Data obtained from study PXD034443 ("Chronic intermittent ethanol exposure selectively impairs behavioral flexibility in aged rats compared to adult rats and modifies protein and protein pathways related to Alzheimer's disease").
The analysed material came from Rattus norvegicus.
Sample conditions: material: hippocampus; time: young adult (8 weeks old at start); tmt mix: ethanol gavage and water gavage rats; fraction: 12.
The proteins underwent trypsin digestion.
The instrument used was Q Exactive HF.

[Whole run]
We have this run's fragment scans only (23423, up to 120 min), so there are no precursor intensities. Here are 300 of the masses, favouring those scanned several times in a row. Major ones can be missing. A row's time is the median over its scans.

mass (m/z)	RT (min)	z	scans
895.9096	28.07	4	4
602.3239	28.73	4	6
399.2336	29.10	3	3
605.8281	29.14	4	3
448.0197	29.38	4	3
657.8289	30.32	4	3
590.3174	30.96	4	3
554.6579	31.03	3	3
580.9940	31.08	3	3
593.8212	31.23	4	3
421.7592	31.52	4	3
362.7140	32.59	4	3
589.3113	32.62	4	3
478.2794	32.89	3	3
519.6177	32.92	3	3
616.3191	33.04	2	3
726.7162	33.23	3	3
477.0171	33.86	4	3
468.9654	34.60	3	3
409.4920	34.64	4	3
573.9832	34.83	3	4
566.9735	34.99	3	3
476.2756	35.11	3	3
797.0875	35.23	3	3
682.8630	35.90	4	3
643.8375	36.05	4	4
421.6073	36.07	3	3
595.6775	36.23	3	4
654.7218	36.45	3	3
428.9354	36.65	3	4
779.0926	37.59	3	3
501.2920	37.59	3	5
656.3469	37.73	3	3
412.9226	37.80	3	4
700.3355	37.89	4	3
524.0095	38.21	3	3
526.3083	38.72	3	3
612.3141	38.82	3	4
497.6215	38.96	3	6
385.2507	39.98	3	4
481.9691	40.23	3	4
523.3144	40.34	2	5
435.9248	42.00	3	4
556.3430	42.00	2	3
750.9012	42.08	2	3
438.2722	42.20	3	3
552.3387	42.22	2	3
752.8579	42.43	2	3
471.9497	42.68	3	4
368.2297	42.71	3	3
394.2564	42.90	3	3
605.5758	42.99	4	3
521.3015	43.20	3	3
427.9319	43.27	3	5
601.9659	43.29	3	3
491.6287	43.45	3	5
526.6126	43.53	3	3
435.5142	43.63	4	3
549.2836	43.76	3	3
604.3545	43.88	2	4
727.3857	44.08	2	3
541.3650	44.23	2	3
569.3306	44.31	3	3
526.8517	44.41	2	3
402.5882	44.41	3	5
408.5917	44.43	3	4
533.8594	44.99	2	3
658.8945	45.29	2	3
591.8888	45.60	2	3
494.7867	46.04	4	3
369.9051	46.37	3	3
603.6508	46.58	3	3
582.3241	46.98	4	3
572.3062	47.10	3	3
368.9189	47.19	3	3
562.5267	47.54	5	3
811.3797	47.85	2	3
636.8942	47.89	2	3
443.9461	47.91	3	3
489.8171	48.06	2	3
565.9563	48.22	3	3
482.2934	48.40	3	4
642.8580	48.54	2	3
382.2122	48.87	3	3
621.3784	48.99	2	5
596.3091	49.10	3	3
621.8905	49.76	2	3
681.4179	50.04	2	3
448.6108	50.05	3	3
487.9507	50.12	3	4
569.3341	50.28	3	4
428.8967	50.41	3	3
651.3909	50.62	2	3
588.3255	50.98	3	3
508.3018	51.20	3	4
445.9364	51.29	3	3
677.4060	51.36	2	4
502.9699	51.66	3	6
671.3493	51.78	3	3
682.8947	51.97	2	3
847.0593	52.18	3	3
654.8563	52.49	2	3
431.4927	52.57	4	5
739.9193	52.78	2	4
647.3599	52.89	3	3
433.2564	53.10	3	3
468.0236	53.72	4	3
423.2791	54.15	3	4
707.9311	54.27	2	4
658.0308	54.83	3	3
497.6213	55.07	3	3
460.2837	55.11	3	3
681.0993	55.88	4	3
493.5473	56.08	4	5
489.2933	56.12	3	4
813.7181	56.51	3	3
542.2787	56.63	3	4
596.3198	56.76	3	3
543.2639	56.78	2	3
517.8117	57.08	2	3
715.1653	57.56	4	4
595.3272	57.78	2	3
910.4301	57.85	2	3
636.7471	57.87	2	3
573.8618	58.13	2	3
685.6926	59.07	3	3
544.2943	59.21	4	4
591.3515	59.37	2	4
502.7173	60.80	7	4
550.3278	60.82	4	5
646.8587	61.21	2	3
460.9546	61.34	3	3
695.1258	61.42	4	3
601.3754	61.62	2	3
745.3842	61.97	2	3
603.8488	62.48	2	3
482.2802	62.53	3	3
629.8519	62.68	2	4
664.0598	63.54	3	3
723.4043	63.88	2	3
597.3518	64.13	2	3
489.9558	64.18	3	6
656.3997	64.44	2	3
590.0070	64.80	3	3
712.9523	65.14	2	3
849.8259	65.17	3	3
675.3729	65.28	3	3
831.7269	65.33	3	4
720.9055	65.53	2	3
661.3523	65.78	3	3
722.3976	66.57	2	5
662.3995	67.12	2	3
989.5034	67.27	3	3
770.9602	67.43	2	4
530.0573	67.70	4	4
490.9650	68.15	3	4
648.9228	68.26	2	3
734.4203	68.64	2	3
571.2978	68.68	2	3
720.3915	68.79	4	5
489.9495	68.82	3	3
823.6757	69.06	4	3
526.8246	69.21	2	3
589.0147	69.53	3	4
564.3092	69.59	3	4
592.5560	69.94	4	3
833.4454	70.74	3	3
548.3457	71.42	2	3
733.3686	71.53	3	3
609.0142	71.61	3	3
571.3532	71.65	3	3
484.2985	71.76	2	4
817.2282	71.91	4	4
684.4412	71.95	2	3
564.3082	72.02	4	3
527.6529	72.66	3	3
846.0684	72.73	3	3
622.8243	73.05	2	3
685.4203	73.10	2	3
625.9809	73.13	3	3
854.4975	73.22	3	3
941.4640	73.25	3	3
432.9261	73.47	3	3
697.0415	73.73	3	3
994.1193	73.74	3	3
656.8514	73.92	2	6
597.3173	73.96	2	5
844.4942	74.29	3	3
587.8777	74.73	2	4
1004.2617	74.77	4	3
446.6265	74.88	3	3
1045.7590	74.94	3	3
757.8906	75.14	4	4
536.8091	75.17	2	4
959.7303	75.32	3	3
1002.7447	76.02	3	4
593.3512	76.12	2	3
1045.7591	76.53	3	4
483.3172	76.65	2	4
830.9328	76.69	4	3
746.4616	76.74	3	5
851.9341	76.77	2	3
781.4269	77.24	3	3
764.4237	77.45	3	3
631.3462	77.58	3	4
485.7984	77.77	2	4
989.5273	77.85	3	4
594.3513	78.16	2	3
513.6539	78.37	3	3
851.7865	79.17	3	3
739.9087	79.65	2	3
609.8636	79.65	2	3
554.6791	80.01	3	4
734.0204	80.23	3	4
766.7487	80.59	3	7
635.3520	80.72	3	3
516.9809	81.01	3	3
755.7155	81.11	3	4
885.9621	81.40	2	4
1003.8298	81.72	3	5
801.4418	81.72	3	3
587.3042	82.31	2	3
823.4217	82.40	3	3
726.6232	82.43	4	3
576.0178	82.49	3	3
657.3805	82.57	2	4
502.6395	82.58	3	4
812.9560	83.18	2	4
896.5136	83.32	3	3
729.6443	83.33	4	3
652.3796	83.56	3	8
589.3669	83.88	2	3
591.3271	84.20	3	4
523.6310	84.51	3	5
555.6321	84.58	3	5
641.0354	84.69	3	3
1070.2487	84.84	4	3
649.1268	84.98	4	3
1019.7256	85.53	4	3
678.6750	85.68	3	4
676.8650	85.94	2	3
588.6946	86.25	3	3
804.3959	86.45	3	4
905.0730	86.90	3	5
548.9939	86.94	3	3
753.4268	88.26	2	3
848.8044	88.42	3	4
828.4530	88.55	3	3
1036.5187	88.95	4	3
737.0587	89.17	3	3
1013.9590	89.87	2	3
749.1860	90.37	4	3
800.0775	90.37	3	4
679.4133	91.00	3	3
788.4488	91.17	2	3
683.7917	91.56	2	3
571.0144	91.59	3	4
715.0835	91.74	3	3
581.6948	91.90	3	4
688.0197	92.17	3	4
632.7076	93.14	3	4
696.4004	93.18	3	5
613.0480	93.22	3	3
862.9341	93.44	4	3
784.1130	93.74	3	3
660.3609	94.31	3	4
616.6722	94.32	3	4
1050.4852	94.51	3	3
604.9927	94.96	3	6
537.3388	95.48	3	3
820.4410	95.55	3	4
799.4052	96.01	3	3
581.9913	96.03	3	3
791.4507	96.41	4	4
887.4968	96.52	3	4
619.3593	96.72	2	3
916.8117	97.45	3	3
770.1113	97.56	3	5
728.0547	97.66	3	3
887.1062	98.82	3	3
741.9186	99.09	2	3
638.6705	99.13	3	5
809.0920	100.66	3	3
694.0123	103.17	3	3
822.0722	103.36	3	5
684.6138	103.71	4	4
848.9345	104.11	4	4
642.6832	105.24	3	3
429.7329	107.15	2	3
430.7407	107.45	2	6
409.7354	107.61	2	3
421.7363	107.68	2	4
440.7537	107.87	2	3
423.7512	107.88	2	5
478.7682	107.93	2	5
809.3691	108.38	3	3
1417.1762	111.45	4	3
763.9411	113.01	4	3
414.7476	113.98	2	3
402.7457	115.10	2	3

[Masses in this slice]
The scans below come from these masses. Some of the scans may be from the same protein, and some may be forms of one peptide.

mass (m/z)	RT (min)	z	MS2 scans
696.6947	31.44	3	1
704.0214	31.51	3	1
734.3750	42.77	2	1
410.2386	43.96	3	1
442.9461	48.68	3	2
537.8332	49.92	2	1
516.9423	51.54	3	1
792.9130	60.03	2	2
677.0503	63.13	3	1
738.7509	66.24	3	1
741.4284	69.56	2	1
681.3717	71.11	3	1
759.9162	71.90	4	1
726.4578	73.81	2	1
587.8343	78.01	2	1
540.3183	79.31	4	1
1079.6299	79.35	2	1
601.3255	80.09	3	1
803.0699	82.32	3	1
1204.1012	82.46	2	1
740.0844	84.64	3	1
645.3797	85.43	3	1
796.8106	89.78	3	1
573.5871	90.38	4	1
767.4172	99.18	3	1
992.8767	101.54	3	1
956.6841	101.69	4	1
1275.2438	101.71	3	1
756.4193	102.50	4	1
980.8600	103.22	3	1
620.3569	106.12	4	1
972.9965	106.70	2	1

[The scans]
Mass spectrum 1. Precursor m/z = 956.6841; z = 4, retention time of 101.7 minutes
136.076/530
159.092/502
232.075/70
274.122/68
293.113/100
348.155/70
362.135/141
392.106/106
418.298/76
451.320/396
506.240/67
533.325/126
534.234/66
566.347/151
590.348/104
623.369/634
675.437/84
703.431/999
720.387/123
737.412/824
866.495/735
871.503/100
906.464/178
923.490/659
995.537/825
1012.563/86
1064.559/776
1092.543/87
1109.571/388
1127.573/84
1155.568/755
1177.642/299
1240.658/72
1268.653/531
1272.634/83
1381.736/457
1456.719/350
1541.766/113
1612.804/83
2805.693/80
Fragment annotation: 136.076 (Imm-Y) | 159.092 (Imm-W) | 232.075 (int. C[Carbamidomethyl]A) | 274.122 (int. C[Carbamidomethyl]I) | 293.113 (int. YE) | 348.155 (int. PSY) | 392.106 (int. C[Carbamidomethyl]AC[Carbamidomethyl]) | 418.298 (b1+) | 451.320 (y1+) | 533.325 (b2+) | 534.234 (int. PSYW) | 566.347 (y2+) | 590.348 (b3+) | 623.369 (y3+) | 675.437 (a4+) | 703.431 (b4+) | 720.387 (y4-NH3+) | 737.412 (y4+) | 866.495 (b5+) | 906.464 (y5-NH3+) | 923.490 (y5+) | 995.537 (b6+) | 1092.543 (y6-NH3+) | 1109.571 (y6+) | 1127.573 (a7+) | 1155.568 (b7+) | 1240.658 (a8+) | 1268.653 (b8+) | 1272.634 (y7+) | 1381.736 (b9+) | 1456.719 (y9+) | 1541.766 (b10+) | 1612.804 (b11+)
Putative IDs:
- [TMTpro]-LDGLYEC[Carbamidomethyl]ILC[Carbamidomethyl]AC[Carbamidomethyl]C[Carbamidomethyl]STSC[Carbamidomethyl]PSYWWNGDK[TMTpro] (0.99)

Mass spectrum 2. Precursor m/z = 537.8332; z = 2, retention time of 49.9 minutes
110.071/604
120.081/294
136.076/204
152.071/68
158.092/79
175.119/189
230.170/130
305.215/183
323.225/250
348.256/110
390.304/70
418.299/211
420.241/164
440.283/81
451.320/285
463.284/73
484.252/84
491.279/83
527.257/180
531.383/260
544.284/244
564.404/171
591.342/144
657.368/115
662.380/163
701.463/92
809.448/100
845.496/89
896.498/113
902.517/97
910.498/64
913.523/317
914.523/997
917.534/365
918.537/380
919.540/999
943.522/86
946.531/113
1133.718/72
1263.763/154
Fragment annotation: 158.092 (y1-NH3+) | 175.119 (y1+) | 305.215 (whole tag) | 390.304 (a1+) | 418.299 (b1+) | 527.257 (y6-NH3+) | 531.383 (b2+) | 544.284 (y6+) | 657.368 (y7+)
Putative IDs:
- [TMTpro]-LIPSGAGR (0.90)

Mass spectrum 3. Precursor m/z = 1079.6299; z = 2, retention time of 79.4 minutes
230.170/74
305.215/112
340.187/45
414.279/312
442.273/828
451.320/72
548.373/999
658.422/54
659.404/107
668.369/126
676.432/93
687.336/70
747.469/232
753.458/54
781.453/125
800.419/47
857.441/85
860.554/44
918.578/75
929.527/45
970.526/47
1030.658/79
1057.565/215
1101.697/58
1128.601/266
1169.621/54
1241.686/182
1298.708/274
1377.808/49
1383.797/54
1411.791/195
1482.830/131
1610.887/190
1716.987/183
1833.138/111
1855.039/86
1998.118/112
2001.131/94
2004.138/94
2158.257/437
Fragment annotation: 305.215 (whole tag) | 340.187 (int. PEL) | 414.279 (a1+) | 442.273 (b1+) | 451.320 (y1+) | 548.373 (y2+) | 658.422 (y3-H2O+) | 659.404 (y3-NH3+) | 668.369 (b3+) | 676.432 (y3+) | 687.336 (int. PELFEA) | 747.469 (y4+) | 753.458 (a4+) | 781.453 (b4+) | 860.554 (y5+) | 1030.658 (y7+) | 1057.565 (b6+) | 1101.697 (y8+) | 1128.601 (b7+) | 1241.686 (b8+) | 1298.708 (b9+) | 1377.808 (y10+) | 1383.797 (a10+) | 1411.791 (b10+) | 1482.830 (b11+) | 1610.887 (b12+) | 1716.987 (y13+) | 2158.257 (precursor+)
Putative IDs:
- [TMTpro]-HPELFEALGIAQPK[TMTpro] (0.99)

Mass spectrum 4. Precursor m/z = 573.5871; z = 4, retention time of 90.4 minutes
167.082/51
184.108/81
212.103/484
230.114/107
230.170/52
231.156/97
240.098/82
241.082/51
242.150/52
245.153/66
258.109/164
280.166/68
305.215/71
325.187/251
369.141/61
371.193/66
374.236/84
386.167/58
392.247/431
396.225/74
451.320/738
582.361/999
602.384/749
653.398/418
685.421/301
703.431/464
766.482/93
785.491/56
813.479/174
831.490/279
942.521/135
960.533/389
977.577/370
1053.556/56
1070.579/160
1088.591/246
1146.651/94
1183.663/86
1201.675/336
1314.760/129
Fragment annotation: 184.108 (int. PN-CO) | 212.103 (int. PN) | 230.114 (int. TQ) | 240.098 (int. QE-H2O) | 242.150 (int. QL) | 258.109 (int. QE) | 305.215 (whole tag) | 325.187 (int. IPN) | 371.193 (int. EQL) | 386.167 (int. QEQ) | 392.247 (b1+) | 396.225 (int. PNLA) | 451.320 (y1+) | 582.361 (y2+) | 602.384 (b3+) | 653.398 (y3+) | 685.421 (b4-H2O+) | 703.431 (b4+) | 766.482 (y4+) | 813.479 (b5-H2O+) | 831.490 (b5+) | 942.521 (b6-H2O+) | 960.533 (b6+) | 977.577 (y6+) | 1070.579 (b7-H2O+) | 1088.591 (b7+) | 1183.663 (b8-H2O+) | 1201.675 (b8+) | 1314.760 (b9+)
Putative IDs:
- [TMTpro]-SPLTQEQLIPNLAMK[TMTpro] (0.99)

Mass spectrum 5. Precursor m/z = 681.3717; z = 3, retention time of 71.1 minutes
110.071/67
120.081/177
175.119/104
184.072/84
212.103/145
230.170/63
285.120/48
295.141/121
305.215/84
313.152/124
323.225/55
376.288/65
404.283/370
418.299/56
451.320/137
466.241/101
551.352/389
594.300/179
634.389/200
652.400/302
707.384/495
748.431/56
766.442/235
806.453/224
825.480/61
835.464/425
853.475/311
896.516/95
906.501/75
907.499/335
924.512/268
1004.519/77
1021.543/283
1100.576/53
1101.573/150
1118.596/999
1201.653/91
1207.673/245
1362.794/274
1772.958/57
Fragment annotation: 120.081 (Imm-F) | 175.119 (y1+) | 212.103 (int. PN) | 295.141 (int. PNT-H2O) | 305.215 (whole tag) | 313.152 (int. PNT) | 376.288 (a1+) | 404.283 (b1+) | 466.241 (y3+) | 551.352 (b2+) | 594.300 (y4+) | 634.389 (b3-H2O+) | 652.400 (b3+) | 707.384 (y5+) | 748.431 (b4-H2O+) | 766.442 (b4+) | 806.453 (y6+) | 825.480 (a5+) | 835.464 (b5-H2O+) | 853.475 (b5+) | 896.516 (a6+) | 906.501 (b6-H2O+) | 907.499 (y7+) | 924.512 (b6+) | 1021.543 (y8+) | 1100.576 (y9-H2O+) | 1101.573 (y9-NH3+) | 1118.596 (y9+)
Putative IDs:
- [TMTpro]-VFTNSAPNTVLQYQR (0.99)

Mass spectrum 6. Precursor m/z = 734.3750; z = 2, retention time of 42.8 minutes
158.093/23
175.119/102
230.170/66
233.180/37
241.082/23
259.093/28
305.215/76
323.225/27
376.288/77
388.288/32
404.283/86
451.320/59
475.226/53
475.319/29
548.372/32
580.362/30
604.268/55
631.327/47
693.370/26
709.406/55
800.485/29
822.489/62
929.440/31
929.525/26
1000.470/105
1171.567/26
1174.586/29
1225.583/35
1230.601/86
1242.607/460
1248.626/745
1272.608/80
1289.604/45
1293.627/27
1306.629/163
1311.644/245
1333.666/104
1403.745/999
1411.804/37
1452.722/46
Fragment annotation: 158.093 (y1-NH3+) | 175.119 (y1+) | 305.215 (whole tag) | 376.288 (a1+) | 404.283 (b1+) | 475.226 (y4+) | 475.319 (b2+) | 604.268 (y5+) | 800.485 (b5-CH4SO+) | 929.525 (b6-CH4SO+) | 1000.470 (y9-CH4SO+) | 1293.627 (b9+)
Putative IDs:
- [TMTpro]-VAM[Oxidation]LEENGER (0.90)

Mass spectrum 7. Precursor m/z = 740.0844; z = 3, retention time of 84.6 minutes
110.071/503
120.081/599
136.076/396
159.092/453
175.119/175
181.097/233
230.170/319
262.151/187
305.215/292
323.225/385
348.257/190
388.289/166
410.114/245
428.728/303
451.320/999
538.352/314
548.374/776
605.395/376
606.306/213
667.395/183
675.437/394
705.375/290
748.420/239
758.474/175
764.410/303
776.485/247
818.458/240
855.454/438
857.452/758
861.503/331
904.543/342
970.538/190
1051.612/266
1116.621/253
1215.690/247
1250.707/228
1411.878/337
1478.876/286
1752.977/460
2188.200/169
Fragment annotation: 120.081 (Imm-F) | 305.215 (whole tag) | 451.320 (y1+) | 538.352 (y2+) | 548.374 (a3+) | 667.395 (y3+) | 675.437 (b4+) | 758.474 (b5-H2O+) | 776.485 (b5+) | 855.454 (y5+) | 904.543 (b6+) | 1051.612 (b7+) | 1250.707 (b9+)
Putative IDs:
- [TMTpro]-TLGVTQFQALGMESK[TMTpro] (0.99)

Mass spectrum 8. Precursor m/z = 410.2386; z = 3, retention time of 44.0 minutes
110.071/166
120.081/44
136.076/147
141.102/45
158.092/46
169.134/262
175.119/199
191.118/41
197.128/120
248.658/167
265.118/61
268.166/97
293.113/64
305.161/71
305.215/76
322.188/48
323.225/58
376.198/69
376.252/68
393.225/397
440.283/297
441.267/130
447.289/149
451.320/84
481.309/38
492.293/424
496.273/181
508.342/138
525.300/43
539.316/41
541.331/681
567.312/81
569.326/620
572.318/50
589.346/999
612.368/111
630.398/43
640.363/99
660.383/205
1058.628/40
Fragment annotation: 120.081 (Imm-F) | 136.076 (Imm-Y) | 158.092 (y1-NH3+) | 169.134 (int. PV-CO) | 175.119 (y1+) | 197.128 (int. PV) | 268.166 (int. APV) | 305.161 (y2-NH3+) | 305.215 (whole tag) | 322.188 (y2+) | 376.198 (y3-NH3+) | 393.225 (y3+) | 492.293 (y4+) | 541.331 (a2+) | 569.326 (b2+) | 572.318 (y5-NH3+) | 589.346 (y5+) | 612.368 (a3+) | 640.363 (b3+) | 660.383 (y6+)
Putative IDs:
- [TMTpro]-TYAPVAFR (0.99)

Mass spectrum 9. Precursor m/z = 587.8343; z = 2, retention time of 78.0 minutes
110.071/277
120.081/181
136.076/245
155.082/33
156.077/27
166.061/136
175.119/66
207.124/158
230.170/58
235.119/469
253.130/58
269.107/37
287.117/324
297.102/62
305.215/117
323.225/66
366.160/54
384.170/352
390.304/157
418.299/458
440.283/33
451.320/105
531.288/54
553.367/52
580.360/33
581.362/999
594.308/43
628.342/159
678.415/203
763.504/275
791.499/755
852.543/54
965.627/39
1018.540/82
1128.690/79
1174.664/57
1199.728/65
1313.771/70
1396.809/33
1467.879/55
Fragment annotation: 110.071 (Imm-H) | 136.076 (Imm-Y) | 207.124 (int. PH-CO) | 235.119 (int. PH) | 269.107 (y2-H2O+) | 287.117 (y2+) | 305.215 (whole tag) | 366.160 (y3-H2O+) | 384.170 (y3+) | 390.304 (a1+) | 418.299 (b1+) | 553.367 (a2+) | 581.362 (b2+) | 594.308 (y5+) | 678.415 (b3+) | 763.504 (a4+) | 791.499 (b4+) | 1174.664 (precursor+)
Putative IDs:
- [TMTpro]-IYPLPHM (0.95)

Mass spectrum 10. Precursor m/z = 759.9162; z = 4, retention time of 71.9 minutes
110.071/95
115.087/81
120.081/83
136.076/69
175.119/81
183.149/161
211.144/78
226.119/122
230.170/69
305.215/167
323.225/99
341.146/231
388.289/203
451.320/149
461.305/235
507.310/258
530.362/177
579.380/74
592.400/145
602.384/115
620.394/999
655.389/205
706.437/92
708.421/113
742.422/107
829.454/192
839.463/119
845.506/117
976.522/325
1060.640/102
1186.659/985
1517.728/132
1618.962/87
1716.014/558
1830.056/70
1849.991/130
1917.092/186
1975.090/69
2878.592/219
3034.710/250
Fragment annotation: 120.081 (Imm-F) | 175.119 (y1+) | 183.149 (int. LP-CO) | 211.144 (int. LP) | 226.119 (int. PQ) | 305.215 (whole tag) | 341.146 (int. PQD) | 507.310 (b2+) | 530.362 (int. PK[TMTpro]) | 592.400 (a3+) | 602.384 (b3-H2O+) | 620.394 (b3+) | 655.389 (y6+) | 742.422 (y7+) | 829.454 (y8+) | 845.506 (b5+) | 976.522 (y9+) | 1186.659 (y11+) | 1618.962 (y12+) | 1716.014 (y13+) | 1830.056 (y14+) | 1917.092 (y15+)
Putative IDs:
- [TMTpro]-TTLPQDC[Carbamidomethyl]SNPK[TMTpro]PIFSSPINGVR (0.99)

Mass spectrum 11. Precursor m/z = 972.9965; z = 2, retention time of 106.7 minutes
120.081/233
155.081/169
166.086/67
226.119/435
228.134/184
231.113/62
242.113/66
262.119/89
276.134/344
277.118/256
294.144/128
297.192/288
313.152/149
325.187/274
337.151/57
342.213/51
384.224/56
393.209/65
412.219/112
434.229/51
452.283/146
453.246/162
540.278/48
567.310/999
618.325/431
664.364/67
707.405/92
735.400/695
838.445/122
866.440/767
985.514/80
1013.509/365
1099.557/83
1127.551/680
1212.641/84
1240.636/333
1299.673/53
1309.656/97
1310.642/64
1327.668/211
Fragment annotation: 120.081 (Imm-F) | 155.081 (int. PG) | 166.086 (y1+) | 226.119 (int. PGA) | 228.134 (int. NI) | 242.113 (int. SPG) | 262.119 (int. FN) | 276.134 (y2-H2O+) | 277.118 (y2-NH3+) | 294.144 (y2+) | 313.152 (int. SPGA) | 325.187 (int. PGAV) | 393.209 (y3+) | 412.219 (int. NISP) | 452.283 (b1+) | 453.246 (int. PGAVQ) | 567.310 (b2+) | 618.325 (y6+) | 664.364 (b3+) | 707.405 (a4+) | 735.400 (b4+) | 838.445 (a5+) | 866.440 (b5+) | 985.514 (a6+) | 1013.509 (b6+) | 1099.557 (a7+) | 1127.551 (b7+) | 1212.641 (a8+) | 1240.636 (b8+) | 1299.673 (a9+) | 1309.656 (b9-H2O+) | 1310.642 (b9-NH3+) | 1327.668 (b9+)
Putative IDs:
- [TMTpro]-FDPAMFNISPGAVQF (0.99)

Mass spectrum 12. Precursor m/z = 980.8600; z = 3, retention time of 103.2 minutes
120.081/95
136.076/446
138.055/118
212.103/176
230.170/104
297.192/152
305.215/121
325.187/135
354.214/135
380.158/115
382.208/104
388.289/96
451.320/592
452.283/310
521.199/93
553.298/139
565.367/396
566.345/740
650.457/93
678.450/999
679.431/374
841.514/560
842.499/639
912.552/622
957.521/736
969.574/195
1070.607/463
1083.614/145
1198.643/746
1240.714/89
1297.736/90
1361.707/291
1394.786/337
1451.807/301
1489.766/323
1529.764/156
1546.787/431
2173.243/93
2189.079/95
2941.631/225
Fragment annotation: 120.081 (Imm-F) | 136.076 (Imm-Y) | 212.103 (int. GPG) | 305.215 (whole tag) | 325.187 (int. PGGL) | 451.320 (y1+) | 452.283 (b1+) | 521.199 (int. NDYQ) | 553.298 (int. PGGLLD) | 565.367 (b2+) | 566.345 (y2+) | 650.457 (a3+) | 678.450 (b3+) | 679.431 (y3+) | 841.514 (b4+) | 842.499 (y4+) | 912.552 (b5+) | 957.521 (y5+) | 969.574 (b6+) | 1070.607 (y6+) | 1083.614 (b7+) | 1198.643 (b8+) | 1240.714 (y8+) | 1297.736 (y9+) | 1361.707 (b9+) | 1394.786 (y10+) | 1451.807 (y11+) | 1489.766 (b10+) | 1529.764 (b11-NH3+) | 1546.787 (b11+)
Putative IDs:
- [TMTpro]-FLIYAGNDYQGPGGLLDYIDK[TMTpro] (0.99)

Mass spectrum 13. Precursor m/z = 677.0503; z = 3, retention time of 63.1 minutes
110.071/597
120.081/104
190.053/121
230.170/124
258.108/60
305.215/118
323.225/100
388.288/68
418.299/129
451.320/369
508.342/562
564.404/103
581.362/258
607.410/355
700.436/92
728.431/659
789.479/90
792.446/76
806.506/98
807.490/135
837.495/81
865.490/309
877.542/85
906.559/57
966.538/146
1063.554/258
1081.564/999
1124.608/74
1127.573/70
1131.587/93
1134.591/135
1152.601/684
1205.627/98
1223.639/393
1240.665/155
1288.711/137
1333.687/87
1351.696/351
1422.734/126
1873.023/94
Fragment annotation: 110.071 (Imm-H) | 120.081 (Imm-F) | 258.108 (int. DAA) | 305.215 (whole tag) | 418.299 (b1+) | 451.320 (y1+) | 508.342 (y2+) | 581.362 (b2+) | 607.410 (y3+) | 700.436 (a3+) | 728.431 (b3+) | 789.479 (y5-NH3+) | 806.506 (y5+) | 837.495 (a4+) | 865.490 (b4+) | 877.542 (y6+) | 966.538 (b5+) | 1063.554 (b6-H2O+) | 1081.564 (b6+) | 1124.608 (a7+) | 1134.591 (b7-H2O+) | 1152.601 (b7+) | 1205.627 (b8-H2O+) | 1223.639 (b8+) | 1333.687 (b9-H2O+) | 1351.696 (b9+) | 1422.734 (b10+)
Putative IDs:
- [TMTpro]-LYFHTDAAQAVGK[TMTpro] (0.99)

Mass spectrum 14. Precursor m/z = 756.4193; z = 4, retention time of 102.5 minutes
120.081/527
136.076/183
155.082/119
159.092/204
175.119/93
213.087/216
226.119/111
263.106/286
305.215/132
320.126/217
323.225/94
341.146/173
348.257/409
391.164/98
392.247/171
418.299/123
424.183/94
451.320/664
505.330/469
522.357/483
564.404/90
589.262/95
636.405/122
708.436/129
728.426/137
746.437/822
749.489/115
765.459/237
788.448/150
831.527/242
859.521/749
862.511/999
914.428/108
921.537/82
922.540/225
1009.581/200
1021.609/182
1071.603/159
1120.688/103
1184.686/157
Fragment annotation: 120.081 (Imm-F) | 155.082 (int. PG) | 159.092 (Imm-W) | 213.087 (int. PD) | 226.119 (int. PQ) | 305.215 (whole tag) | 341.146 (int. PQD) | 392.247 (b1+) | 451.320 (y1+) | 505.330 (b2+) | 522.357 (y2+) | 589.262 (int. PQDTF) | 708.436 (y3+) | 728.426 (b5-H2O+) | 746.437 (b5+) | 765.459 (y4+) | 831.527 (a6+) | 859.521 (b6+) | 862.511 (y5+) | 1009.581 (y6+) | 1071.603 (b8+) | 1184.686 (b9+)
Putative IDs:
- [TMTpro]-SIPSGIPDLPQDTFIQFPGWAK[TMTpro] (0.99)

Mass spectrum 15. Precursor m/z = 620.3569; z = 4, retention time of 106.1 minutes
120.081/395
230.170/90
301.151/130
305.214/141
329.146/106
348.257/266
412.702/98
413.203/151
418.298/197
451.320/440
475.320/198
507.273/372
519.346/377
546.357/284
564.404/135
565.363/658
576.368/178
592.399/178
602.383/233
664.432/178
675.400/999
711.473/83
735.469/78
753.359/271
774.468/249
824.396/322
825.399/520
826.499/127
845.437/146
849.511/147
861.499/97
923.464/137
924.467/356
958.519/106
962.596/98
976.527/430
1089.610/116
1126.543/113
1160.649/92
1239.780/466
Fragment annotation: 305.214 (whole tag) | 329.146 (int. AEQ) | 451.320 (y1+) | 475.320 (b2+) | 546.357 (b3+) | 565.363 (y2+) | 664.432 (y3+) | 675.400 (b4+) | 735.469 (y4+) | 774.468 (b5+) | 849.511 (y5+) | 861.499 (b6+) | 958.519 (b7-H2O+) | 962.596 (y6+) | 976.527 (b7+) | 1089.610 (b8+) | 1160.649 (b9+)
Putative IDs:
- [TMTpro]-GLAEVSDIAEQVLNAVNK[TMTpro] (0.99)

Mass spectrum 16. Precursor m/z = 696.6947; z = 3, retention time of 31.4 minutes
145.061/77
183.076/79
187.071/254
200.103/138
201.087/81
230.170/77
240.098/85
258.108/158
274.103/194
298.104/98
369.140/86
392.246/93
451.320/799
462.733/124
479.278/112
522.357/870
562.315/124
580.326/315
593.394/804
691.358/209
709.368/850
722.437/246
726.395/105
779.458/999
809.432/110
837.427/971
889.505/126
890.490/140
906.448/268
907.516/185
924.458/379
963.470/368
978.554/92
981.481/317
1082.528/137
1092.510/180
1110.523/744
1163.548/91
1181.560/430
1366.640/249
Fragment annotation: 145.061 (int. SG) | 183.076 (int. EA-H2O) | 187.071 (int. GE) | 200.103 (int. AQ) | 201.087 (int. EA) | 240.098 (int. EQ-H2O) | 258.108 (int. EQ) | 274.103 (int. SGE) | 392.246 (b1+) | 451.320 (y1+) | 479.278 (b2+) | 522.357 (y2+) | 562.315 (b3-H2O+) | 580.326 (b3+) | 593.394 (y3+) | 691.358 (b4-H2O+) | 709.368 (b4+) | 722.437 (y4+) | 779.458 (y5+) | 809.432 (a5+) | 837.427 (b5+) | 889.505 (y6-H2O+) | 890.490 (y6-NH3+) | 906.448 (b6-H2O+) | 907.516 (y6+) | 924.458 (b6+) | 963.470 (b7-H2O+) | 978.554 (y7+) | 981.481 (b7+) | 1082.528 (a8+) | 1092.510 (b8-H2O+) | 1110.523 (b8+) | 1163.548 (b9-H2O+) | 1181.560 (b9+) | 1366.640 (b11+)
Putative IDs:
- [TMTpro]-SSTEQSGEAQGEAAK[TMTpro] (0.99)

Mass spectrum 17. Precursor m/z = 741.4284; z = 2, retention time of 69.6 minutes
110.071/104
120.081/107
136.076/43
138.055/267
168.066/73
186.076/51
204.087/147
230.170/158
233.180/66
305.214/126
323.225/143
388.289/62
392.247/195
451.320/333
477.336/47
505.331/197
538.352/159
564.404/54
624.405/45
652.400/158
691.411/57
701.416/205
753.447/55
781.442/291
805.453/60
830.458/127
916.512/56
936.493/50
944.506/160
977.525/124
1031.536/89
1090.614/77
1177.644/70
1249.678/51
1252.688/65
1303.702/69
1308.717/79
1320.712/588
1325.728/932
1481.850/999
Fragment annotation: 120.081 (Imm-F) | 136.076 (Imm-Y) | 305.214 (whole tag) | 392.247 (b1+) | 451.320 (y1+) | 477.336 (a2+) | 505.331 (b2+) | 538.352 (y2+) | 624.405 (a3+) | 652.400 (b3+) | 701.416 (y3+) | 753.447 (a4+) | 781.442 (b4+) | 830.458 (y4+) | 916.512 (a5+) | 944.506 (b5+) | 977.525 (y5+) | 1031.536 (b6+) | 1090.614 (y6+) | 1481.850 (precursor+)
Putative IDs:
- [TMTpro]-SLFEYSK[TMTpro] (0.99)

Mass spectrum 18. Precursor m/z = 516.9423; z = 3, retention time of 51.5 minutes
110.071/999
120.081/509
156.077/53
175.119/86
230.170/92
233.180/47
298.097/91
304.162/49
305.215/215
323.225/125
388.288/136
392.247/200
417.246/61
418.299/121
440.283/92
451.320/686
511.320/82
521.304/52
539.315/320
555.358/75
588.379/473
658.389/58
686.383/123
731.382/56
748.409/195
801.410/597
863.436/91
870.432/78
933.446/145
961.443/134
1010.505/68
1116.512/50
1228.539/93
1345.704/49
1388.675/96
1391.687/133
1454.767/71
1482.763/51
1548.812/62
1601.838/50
Fragment annotation: 110.071 (Imm-H) | 120.081 (Imm-F) | 298.097 (int. C[Carbamidomethyl]H) | 305.215 (whole tag) | 392.247 (b1+) | 451.320 (y1+) | 511.320 (a2+) | 521.304 (b2-H2O+) | 539.315 (b2+) | 588.379 (y2+) | 658.389 (a3+) | 686.383 (b3+) | 731.382 (y3-NH3+) | 748.409 (y3+) | 801.410 (b4+) | 863.436 (y4+) | 933.446 (a5+) | 961.443 (b5+) | 1010.505 (y5+) | 1548.812 (precursor+)
Putative IDs:
- [TMTpro]-SFFDC[Carbamidomethyl]HK[TMTpro] (0.99)

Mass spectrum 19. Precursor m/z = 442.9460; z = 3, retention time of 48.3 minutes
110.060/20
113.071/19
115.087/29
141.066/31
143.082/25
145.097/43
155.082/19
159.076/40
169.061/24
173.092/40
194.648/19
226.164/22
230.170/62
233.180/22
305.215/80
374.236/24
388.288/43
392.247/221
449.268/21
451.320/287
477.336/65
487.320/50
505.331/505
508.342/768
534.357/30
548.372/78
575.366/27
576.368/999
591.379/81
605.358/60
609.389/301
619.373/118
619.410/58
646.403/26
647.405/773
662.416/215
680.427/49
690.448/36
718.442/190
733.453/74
Fragment annotation: 115.087 (int. AA-CO) | 141.066 (int. TG-H2O) | 143.082 (int. AA) | 145.097 (int. AT-CO) | 155.082 (int. AT-H2O) | 159.076 (int. TG) | 173.092 (int. AT) | 226.164 (y1++) | 305.215 (whole tag) | 392.247 (b1+) | 451.320 (y1+) | 477.336 (a2+) | 487.320 (b2-H2O+) | 505.331 (b2+) | 508.342 (y2+) | 548.372 (a3+) | 576.368 (b3+) | 591.379 (y3-H2O+) | 609.389 (y3+) | 619.410 (a4+) | 647.405 (b4+) | 662.416 (y4-H2O+) | 680.427 (y4+) | 690.448 (a5+) | 718.442 (b5+) | 733.453 (y5-H2O+)
Putative IDs:
- [TMTpro]-SLAAATGK[TMTpro] (0.99)

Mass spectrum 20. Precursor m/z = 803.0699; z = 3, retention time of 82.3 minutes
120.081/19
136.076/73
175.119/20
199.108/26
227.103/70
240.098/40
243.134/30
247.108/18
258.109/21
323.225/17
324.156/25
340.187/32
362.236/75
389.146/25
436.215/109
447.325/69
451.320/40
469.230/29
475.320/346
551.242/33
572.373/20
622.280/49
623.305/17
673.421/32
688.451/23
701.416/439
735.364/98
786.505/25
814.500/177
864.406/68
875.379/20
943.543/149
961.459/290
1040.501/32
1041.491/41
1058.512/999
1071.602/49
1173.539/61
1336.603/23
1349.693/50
Fragment annotation: 136.076 (Imm-Y) | 175.119 (y1+) | 199.108 (int. PE-CO) | 227.103 (int. PE) | 240.098 (int. EQ-H2O) | 243.134 (int. EL) | 258.109 (int. EQ) | 324.156 (int. PPE) | 340.187 (int. IPE) | 362.236 (b1+) | 436.215 (y4+) | 447.325 (a2+) | 469.230 (int. PELE) | 475.320 (b2+) | 551.242 (y5+) | 572.373 (b3+) | 622.280 (y6+) | 623.305 (int. PPELAD) | 673.421 (a4+) | 701.416 (b4+) | 735.364 (y7+) | 786.505 (a5+) | 814.500 (b5+) | 864.406 (y8+) | 943.543 (b6+) | 961.459 (y9+) | 1040.501 (y10-H2O+) | 1041.491 (y10-NH3+) | 1058.512 (y10+) | 1071.602 (b7+) | 1173.539 (y11+) | 1336.603 (y12+) | 1349.693 (b9+)
Putative IDs:
- [TMTpro]-GIPELEQYDPPELADSSSR (0.99)

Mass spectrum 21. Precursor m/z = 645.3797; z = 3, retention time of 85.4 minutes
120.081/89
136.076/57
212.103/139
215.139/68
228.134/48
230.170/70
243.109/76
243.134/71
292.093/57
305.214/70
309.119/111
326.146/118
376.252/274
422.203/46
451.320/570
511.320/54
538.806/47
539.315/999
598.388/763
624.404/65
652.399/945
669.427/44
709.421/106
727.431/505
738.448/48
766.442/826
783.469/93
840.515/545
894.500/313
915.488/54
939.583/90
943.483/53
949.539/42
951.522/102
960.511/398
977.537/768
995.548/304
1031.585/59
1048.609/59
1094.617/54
Fragment annotation: 120.081 (Imm-F) | 136.076 (Imm-Y) | 215.139 (int. LE-CO) | 228.134 (int. LN) | 243.109 (int. NQ) | 243.134 (int. LE) | 305.214 (whole tag) | 376.252 (b1+) | 451.320 (y1+) | 511.320 (a2+) | 539.315 (b2+) | 598.388 (y2+) | 624.404 (a3+) | 652.399 (b3+) | 709.421 (y3-H2O+) | 727.431 (y3+) | 738.448 (a4+) | 766.442 (b4+) | 840.515 (y4+) | 894.500 (b5+) | 939.583 (y5+) | 977.537 (b6-H2O+) | 995.548 (b6+) | 1094.617 (b7+)
Putative IDs:
- [TMTpro]-AYLNQTVLEFK[TMTpro] (0.99)

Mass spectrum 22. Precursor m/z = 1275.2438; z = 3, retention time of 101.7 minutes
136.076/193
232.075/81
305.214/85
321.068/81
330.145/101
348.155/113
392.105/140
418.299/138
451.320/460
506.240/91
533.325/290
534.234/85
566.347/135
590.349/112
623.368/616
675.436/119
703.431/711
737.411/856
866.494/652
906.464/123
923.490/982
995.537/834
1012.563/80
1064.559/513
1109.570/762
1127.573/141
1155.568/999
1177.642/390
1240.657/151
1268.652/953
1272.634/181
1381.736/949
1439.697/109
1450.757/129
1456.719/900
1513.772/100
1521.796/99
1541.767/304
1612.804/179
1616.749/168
The same neutral mass as scan 1, at another charge and at about the same time. The peaks in common include that scan's y1+, y2+, y3+, y4+, y5+, y6+, y7+ and y9+.
Fragment annotation: 136.076 (Imm-Y) | 232.075 (int. C[Carbamidomethyl]A) | 305.214 (whole tag) | 321.068 (int. C[Carbamidomethyl]C[Carbamidomethyl]) | 330.145 (int. PSY-H2O) | 348.155 (int. PSY) | 392.105 (int. C[Carbamidomethyl]AC[Carbamidomethyl]) | 418.299 (b1+) | 451.320 (y1+) | 533.325 (b2+) | 534.234 (int. PSYW) | 566.347 (y2+) | 590.349 (b3+) | 623.368 (y3+) | 675.436 (a4+) | 703.431 (b4+) | 737.411 (y4+) | 866.494 (b5+) | 906.464 (y5-NH3+) | 923.490 (y5+) | 995.537 (b6+) | 1109.570 (y6+) | 1127.573 (a7+) | 1155.568 (b7+) | 1240.657 (a8+) | 1268.652 (b8+) | 1272.634 (y7+) | 1381.736 (b9+) | 1439.697 (y9-NH3+) | 1456.719 (y9+) | 1513.772 (a10+) | 1541.767 (b10+) | 1612.804 (b11+) | 1616.749 (y10+)
Putative IDs:
- [TMTpro]-LDGLYEC[Carbamidomethyl]ILC[Carbamidomethyl]AC[Carbamidomethyl]C[Carbamidomethyl]STSC[Carbamidomethyl]PSYWWNGDK[TMTpro] (0.99)

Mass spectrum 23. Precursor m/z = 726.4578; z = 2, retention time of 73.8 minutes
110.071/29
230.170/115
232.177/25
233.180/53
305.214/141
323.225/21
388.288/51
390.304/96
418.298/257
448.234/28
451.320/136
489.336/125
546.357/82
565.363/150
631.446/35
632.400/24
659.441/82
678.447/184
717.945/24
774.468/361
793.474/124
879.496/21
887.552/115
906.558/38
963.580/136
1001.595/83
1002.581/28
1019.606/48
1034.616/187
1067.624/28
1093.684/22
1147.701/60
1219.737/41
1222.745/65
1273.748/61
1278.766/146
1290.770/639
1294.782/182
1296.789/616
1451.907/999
Fragment annotation: 305.214 (whole tag) | 390.304 (a1+) | 418.298 (b1+) | 451.320 (y1+) | 489.336 (b2+) | 546.357 (b3+) | 565.363 (y2+) | 631.446 (a4+) | 659.441 (b4+) | 678.447 (y3+) | 717.945 (precursor-NH3++) | 774.468 (b5+) | 793.474 (y4+) | 887.552 (b6+) | 906.558 (y5+) | 963.580 (y6+) | 1001.595 (b7+) | 1034.616 (y7+) | 1451.907 (precursor+)
Putative IDs:
- [TMTpro]-LAGLDINK[TMTpro] (0.99)

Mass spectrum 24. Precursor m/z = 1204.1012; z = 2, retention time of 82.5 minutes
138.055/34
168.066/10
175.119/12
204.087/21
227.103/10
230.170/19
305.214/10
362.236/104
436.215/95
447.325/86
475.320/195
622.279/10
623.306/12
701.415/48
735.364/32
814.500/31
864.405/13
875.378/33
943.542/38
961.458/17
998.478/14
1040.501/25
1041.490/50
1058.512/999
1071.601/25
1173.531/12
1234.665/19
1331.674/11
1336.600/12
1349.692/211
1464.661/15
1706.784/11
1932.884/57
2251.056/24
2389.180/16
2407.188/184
Same neutral mass as scan 20, at another charge and at about the same time. The peaks in common include scan 20's y4+, y6+, y7+, y8+, y9+, y10+, y11+ and y12+.
Fragment annotation: 175.119 (y1+) | 227.103 (int. PE) | 305.214 (whole tag) | 362.236 (b1+) | 436.215 (y4+) | 447.325 (a2+) | 475.320 (b2+) | 622.279 (y6+) | 623.306 (int. PPELAD) | 701.415 (b4+) | 735.364 (y7+) | 814.500 (b5+) | 864.405 (y8+) | 943.542 (b6+) | 961.458 (y9+) | 1040.501 (y10-H2O+) | 1041.490 (y10-NH3+) | 1058.512 (y10+) | 1071.601 (b7+) | 1173.531 (y11+) | 1234.665 (b8+) | 1331.674 (b9-H2O+) | 1336.600 (y12+) | 1349.692 (b9+) | 1464.661 (y13+) | 1706.784 (y15+) | 1932.884 (y17+) | 2407.188 (precursor+)
Putative IDs:
- [TMTpro]-GIPELEQYDPPELADSSSR (0.99)

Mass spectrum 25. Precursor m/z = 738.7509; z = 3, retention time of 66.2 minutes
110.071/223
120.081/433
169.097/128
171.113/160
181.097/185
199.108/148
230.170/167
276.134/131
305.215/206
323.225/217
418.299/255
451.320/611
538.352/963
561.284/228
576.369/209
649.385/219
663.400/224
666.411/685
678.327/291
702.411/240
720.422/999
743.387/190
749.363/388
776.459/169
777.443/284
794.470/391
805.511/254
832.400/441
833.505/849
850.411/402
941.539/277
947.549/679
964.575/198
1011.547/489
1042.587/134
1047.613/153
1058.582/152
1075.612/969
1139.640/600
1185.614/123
Fragment annotation: 120.081 (Imm-F) | 171.113 (int. GL) | 181.097 (int. PT-H2O) | 199.108 (int. PT) | 276.134 (int. FQ) | 305.215 (whole tag) | 418.299 (b1+) | 451.320 (y1+) | 538.352 (y2+) | 576.369 (b3+) | 649.385 (y3-NH3+) | 663.400 (b4+) | 666.411 (y3+) | 702.411 (b5-H2O+) | 720.422 (b5+) | 776.459 (y4-H2O+) | 777.443 (y4-NH3+) | 794.470 (y4+) | 805.511 (a6+) | 833.505 (b6+) | 941.539 (y5+) | 947.549 (b7+) | 1042.587 (y6+) | 1047.613 (a8+) | 1058.582 (b8-NH3+) | 1075.612 (b8+) | 1139.640 (y7+)
Putative IDs:
- [TMTpro]-LGTSGLNQPTFQQSK[TMTpro] (0.99)
Further peaks fit a co-eluting peptide: [TMTpro]-EEDATLSSPAVVM[Oxidation]PTMGR, charge 3, m/z 737.70; its peaks: 561.284 (y5+) | 678.327 (b3+) | 749.363 (b4+) | 850.411 (b5+)

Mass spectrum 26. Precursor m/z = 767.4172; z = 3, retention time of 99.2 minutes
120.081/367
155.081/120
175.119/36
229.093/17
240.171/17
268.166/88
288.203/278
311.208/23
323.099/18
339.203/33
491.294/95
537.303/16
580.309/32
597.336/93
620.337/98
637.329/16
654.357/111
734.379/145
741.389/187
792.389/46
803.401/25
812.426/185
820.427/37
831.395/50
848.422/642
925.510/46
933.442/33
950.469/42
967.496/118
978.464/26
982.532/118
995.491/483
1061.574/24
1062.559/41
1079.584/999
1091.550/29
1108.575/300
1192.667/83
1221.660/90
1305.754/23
Fragment annotation: 120.081 (Imm-F) | 155.081 (int. PG) | 175.119 (y1+) | 229.093 (int. NN) | 268.166 (int. IPG) | 288.203 (y2+) | 339.203 (int. PGLA) | 491.294 (b1+) | 580.309 (y5-NH3+) | 597.336 (y5+) | 620.337 (b2+) | 637.329 (y6-NH3+) | 654.357 (y6+) | 734.379 (b3+) | 741.389 (y7+) | 812.426 (y8+) | 820.427 (a4+) | 831.395 (b4-NH3+) | 848.422 (b4+) | 925.510 (y9+) | 967.496 (a5+) | 978.464 (b5-NH3+) | 982.532 (y10+) | 995.491 (b5+) | 1061.574 (y11-H2O+) | 1062.559 (y11-NH3+) | 1079.584 (y11+) | 1091.550 (b6-NH3+) | 1108.575 (b6+) | 1192.667 (y12+) | 1221.660 (b7+) | 1305.754 (y13+)
Putative IDs:
- [TMTpro]-WENNFLIPGLASGPPDLR (0.99)

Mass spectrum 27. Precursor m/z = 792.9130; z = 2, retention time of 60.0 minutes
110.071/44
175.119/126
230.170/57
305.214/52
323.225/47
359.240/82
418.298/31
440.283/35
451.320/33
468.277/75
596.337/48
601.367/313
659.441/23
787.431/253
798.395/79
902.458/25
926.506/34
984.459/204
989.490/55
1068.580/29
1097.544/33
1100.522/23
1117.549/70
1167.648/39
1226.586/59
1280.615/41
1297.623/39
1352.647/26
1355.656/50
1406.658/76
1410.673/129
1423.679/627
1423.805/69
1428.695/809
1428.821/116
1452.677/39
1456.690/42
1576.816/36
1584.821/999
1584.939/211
Fragment annotation: 175.119 (y1+) | 305.214 (whole tag) | 359.240 (y3+) | 440.283 (a1+) | 468.277 (b1+) | 596.337 (b2+) | 601.367 (y5+) | 787.431 (y7+) | 798.395 (b4+) | 902.458 (y8+) | 984.459 (b6+) | 989.490 (y9+) | 1097.544 (b7+) | 1100.522 (y10-NH3+) | 1117.549 (y10+) | 1226.586 (b8+) | 1297.623 (b9+) | 1584.821 (precursor+)
Putative IDs:
- [TMTpro]-YQSDADLEALR (0.99)

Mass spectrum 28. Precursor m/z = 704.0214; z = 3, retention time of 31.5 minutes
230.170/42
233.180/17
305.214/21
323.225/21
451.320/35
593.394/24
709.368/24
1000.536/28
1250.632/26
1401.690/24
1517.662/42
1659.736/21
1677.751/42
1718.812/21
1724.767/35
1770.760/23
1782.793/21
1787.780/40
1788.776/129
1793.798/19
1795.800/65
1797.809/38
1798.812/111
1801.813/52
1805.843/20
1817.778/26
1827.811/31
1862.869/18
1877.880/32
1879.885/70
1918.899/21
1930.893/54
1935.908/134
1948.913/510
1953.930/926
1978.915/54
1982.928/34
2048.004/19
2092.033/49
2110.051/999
Fragment annotation: -
Putative IDs: no reliable match

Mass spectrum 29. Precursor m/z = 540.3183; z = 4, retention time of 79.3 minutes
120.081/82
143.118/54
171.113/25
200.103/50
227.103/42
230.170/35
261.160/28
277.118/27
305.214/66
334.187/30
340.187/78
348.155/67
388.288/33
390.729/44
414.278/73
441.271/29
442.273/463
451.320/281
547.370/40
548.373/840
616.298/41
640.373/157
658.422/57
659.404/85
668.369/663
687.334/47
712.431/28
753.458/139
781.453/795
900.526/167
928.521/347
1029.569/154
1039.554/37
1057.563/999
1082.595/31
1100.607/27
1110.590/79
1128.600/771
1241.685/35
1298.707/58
The same neutral mass as scan 3, at another charge and at about the same time. The peaks in common include that scan's b3+, b4+, b6+, b7+, b8+, b9+, y1+ and y2+.
Fragment annotation: 120.081 (Imm-F) | 143.118 (int. LG-CO) | 171.113 (int. LG) | 200.103 (int. AQ) | 227.103 (int. PE) | 261.160 (b2-H2O++) | 277.118 (int. FE) | 305.214 (whole tag) | 340.187 (int. PEL) | 348.155 (int. FEA) | 414.278 (a1+) | 442.273 (b1+) | 451.320 (y1+) | 548.373 (y2+) | 616.298 (int. PELFE) | 640.373 (a3+) | 658.422 (y3-H2O+) | 659.404 (y3-NH3+) | 668.369 (b3+) | 687.334 (int. PELFEA) | 753.458 (a4+) | 781.453 (b4+) | 900.526 (a5+) | 928.521 (b5+) | 1029.569 (a6+) | 1039.554 (b6-H2O+) | 1057.563 (b6+) | 1100.607 (a7+) | 1110.590 (b7-H2O+) | 1128.600 (b7+) | 1241.685 (b8+) | 1298.707 (b9+)
Putative IDs:
- [TMTpro]-HPELFEALGIAQPK[TMTpro] (0.99)

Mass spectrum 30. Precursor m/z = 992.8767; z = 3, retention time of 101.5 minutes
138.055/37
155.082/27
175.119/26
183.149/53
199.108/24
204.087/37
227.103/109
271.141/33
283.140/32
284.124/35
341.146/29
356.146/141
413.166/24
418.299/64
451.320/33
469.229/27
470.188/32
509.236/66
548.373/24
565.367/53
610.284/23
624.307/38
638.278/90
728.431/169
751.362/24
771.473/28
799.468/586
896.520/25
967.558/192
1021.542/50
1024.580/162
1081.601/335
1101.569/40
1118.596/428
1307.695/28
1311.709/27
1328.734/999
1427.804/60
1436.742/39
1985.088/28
Fragment annotation: 155.082 (int. GP) | 175.119 (y1+) | 199.108 (int. PE-CO) | 227.103 (int. PE) | 283.140 (int. PAGG) | 284.124 (int. GPE) | 341.146 (int. GGPE) | 356.146 (int. PEE) | 413.166 (int. GPEE) | 418.299 (b1+) | 469.229 (int. PEEL) | 509.236 (int. PAGGPE) | 565.367 (b2+) | 728.431 (b3+) | 771.473 (a4+) | 799.468 (b4+) | 896.520 (b5+) | 967.558 (b6+) | 1021.542 (y9+) | 1024.580 (b7+) | 1081.601 (b8+) | 1101.569 (y10-NH3+) | 1118.596 (y10+) | 1307.695 (b10+) | 1311.709 (y12-NH3+) | 1328.734 (y12+) | 1427.804 (y13+) | 1436.742 (b11+)
Putative IDs:
- [TMTpro]-LFYAPAGGPEELVPIPGNTNYAILR (0.99)

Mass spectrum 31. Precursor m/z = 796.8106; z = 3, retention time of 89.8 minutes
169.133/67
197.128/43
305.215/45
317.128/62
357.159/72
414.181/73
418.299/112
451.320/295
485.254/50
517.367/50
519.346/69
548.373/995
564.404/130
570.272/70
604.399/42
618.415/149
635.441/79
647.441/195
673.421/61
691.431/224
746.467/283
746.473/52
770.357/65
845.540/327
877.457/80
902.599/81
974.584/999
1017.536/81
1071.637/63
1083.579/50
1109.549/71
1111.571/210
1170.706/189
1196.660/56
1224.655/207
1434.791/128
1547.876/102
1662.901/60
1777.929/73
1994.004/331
Fragment annotation: 169.133 (int. PV-CO) | 197.128 (int. PV) | 305.215 (whole tag) | 317.128 (int. VC[Carbamidomethyl]G) | 357.159 (int. PVC[Carbamidomethyl]) | 414.181 (int. PVC[Carbamidomethyl]G) | 418.299 (b1+) | 451.320 (y1+) | 519.346 (b2+) | 548.373 (y2+) | 570.272 (int. PVC[Carbamidomethyl]GVG) | 618.415 (b3+) | 647.441 (y3+) | 746.473 (b4+) | 845.540 (b5+) | 902.599 (y6+) | 974.584 (b6+) | 1071.637 (b7+) | 1170.706 (b8+)
Putative IDs:
- [TMTpro]-ITVQVEPVC[Carbamidomethyl]GVGVVVPK[TMTpro] (0.99)

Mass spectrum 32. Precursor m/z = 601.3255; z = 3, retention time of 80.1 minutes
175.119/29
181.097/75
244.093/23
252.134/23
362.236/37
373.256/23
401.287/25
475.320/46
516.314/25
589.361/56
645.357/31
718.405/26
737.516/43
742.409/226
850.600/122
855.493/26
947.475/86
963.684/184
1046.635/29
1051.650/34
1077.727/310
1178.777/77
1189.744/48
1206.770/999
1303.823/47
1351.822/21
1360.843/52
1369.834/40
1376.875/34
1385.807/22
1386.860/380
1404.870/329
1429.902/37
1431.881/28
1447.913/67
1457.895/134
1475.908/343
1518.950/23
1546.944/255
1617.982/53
Fragment annotation: 175.119 (y1+) | 362.236 (b1+) | 401.287 (y3+) | 475.320 (b2+) | 516.314 (y4+) | 589.361 (b3+) | 645.357 (y5+) | 718.405 (b4+) | 742.409 (y6+) | 855.493 (y7+) | 947.475 (b7+)
Putative IDs:
- [TMTpro]-GINEGGDLPEDLLR (0.90)

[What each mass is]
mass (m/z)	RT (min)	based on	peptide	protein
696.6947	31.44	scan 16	[TMTpro]-SSTEQSGEAQGEAAK[TMTpro]	Pkia
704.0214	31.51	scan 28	unknown	-
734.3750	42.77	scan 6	[TMTpro]-VAM[Oxidation]LEENGER	Nudcd3
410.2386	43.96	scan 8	[TMTpro]-TYAPVAFR	Pip5k1c (or a close relative)
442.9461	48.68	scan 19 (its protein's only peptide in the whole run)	[TMTpro]-SLAAATGK[TMTpro]	Sst (rests on one peptide)
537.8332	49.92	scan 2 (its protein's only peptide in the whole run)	[TMTpro]-LIPSGAGR	Rabac1 (rests on one peptide)
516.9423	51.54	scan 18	[TMTpro]-SFFDC[Carbamidomethyl]HK[TMTpro]	Scpep1
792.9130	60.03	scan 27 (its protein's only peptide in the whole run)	[TMTpro]-YQSDADLEALR	Ppp1r13b (rests on one peptide)
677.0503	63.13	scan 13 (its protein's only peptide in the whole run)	[TMTpro]-LYFHTDAAQAVGK[TMTpro]	Nfs1 (rests on one peptide)
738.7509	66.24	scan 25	[TMTpro]-LGTSGLNQPTFQQSK[TMTpro]	Cnot1
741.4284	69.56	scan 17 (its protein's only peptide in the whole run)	[TMTpro]-SLFEYSK[TMTpro]	Daglb (rests on one peptide)
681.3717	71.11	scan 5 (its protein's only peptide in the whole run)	[TMTpro]-VFTNSAPNTVLQYQR	Mrtfb (rests on one peptide)
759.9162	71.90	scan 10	[TMTpro]-TTLPQDC[Carbamidomethyl]SNPK[TMTpro]PIFSSPINGVR	Glb1
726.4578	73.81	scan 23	[TMTpro]-LAGLDINK[TMTpro]	Pkia
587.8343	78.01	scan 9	[TMTpro]-IYPLPHM	Sdhb
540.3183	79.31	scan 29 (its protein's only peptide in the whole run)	[TMTpro]-HPELFEALGIAQPK[TMTpro]	Psmc5 (rests on one peptide)
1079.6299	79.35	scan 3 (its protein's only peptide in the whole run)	[TMTpro]-HPELFEALGIAQPK[TMTpro]	Psmc5 (rests on one peptide)
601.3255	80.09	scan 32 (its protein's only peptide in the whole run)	[TMTpro]-GINEGGDLPEDLLR	Cyth2 (rests on one peptide)
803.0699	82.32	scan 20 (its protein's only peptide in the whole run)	[TMTpro]-GIPELEQYDPPELADSSSR	Scyl1 (rests on one peptide)
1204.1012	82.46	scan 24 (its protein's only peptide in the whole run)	[TMTpro]-GIPELEQYDPPELADSSSR	Scyl1 (rests on one peptide)
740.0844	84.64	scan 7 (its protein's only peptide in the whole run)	[TMTpro]-TLGVTQFQALGMESK[TMTpro]	Srd5a3 (rests on one peptide)
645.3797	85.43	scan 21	[TMTpro]-AYLNQTVLEFK[TMTpro]	Usp47
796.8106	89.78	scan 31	[TMTpro]-ITVQVEPVC[Carbamidomethyl]GVGVVVPK[TMTpro]	Pip5k1c
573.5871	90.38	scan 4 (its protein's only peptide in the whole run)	[TMTpro]-SPLTQEQLIPNLAMK[TMTpro]	Stub1 (rests on one peptide)
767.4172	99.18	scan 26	[TMTpro]-WENNFLIPGLASGPPDLR	Rab3gap1
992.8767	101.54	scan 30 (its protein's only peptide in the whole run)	[TMTpro]-LFYAPAGGPEELVPIPGNTNYAILR	Col12a1 (rests on one peptide)
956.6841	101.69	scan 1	[TMTpro]-LDGLYEC[Carbamidomethyl]ILC[Carbamidomethyl]AC[Carbamidomethyl]C[Carbamidomethyl]STSC[Carbamidomethyl]PSYWWNGDK[TMTpro]	Sdhb
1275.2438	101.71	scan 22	[TMTpro]-LDGLYEC[Carbamidomethyl]ILC[Carbamidomethyl]AC[Carbamidomethyl]C[Carbamidomethyl]STSC[Carbamidomethyl]PSYWWNGDK[TMTpro]	Sdhb
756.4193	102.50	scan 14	[TMTpro]-SIPSGIPDLPQDTFIQFPGWAK[TMTpro]	Glb1
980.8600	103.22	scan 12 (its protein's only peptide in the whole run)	[TMTpro]-FLIYAGNDYQGPGGLLDYIDK[TMTpro]	Sec14l1 (rests on one peptide)
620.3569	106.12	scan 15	[TMTpro]-GLAEVSDIAEQVLNAVNK[TMTpro]	Scpep1
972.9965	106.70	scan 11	[TMTpro]-FDPAMFNISPGAVQF	Nudcd3

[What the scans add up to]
- Scans 1, 9 and 22: 2 peptides of Succinate dehydrogenase [ubiquinone] iron-sulfur subunit, mitochondrial (Sdhb, P21913). These scans cover residues 129-135 and 182-207 of its 282 residues.
- Scans 6 and 11: 2 peptides of NudC domain containing 3 (Nudcd3, A0A8I6A4I4). These scans cover residues 228-237 and 349-363 of its 363 residues.
- Scans 8 and 31: 2 peptides of Phosphatidylinositol 4-phosphate 5-kinase type-1 gamma (Pip5k1c, Q5I6B8). These scans cover residues 135-142 and 573-589 of its 688 residues. 1 of the peptides could also come from a close relative.
- Scans 10 and 14: 2 peptides of Beta-galactosidase (Glb1, A6I3N5). These scans cover residues 421-442 and 559-580 of its 647 residues.
- Scans 15 and 18: 2 peptides of Retinoid-inducible serine carboxypeptidase (Scpep1, Q920A6). These scans cover residues 148-154 and 226-243 of its 452 residues.
- Scans 16 and 23: 2 peptides of cAMP-dependent protein kinase inhibitor alpha (Pkia, P63249). These scans cover residues 42-49 and 59-73 of its 76 residues.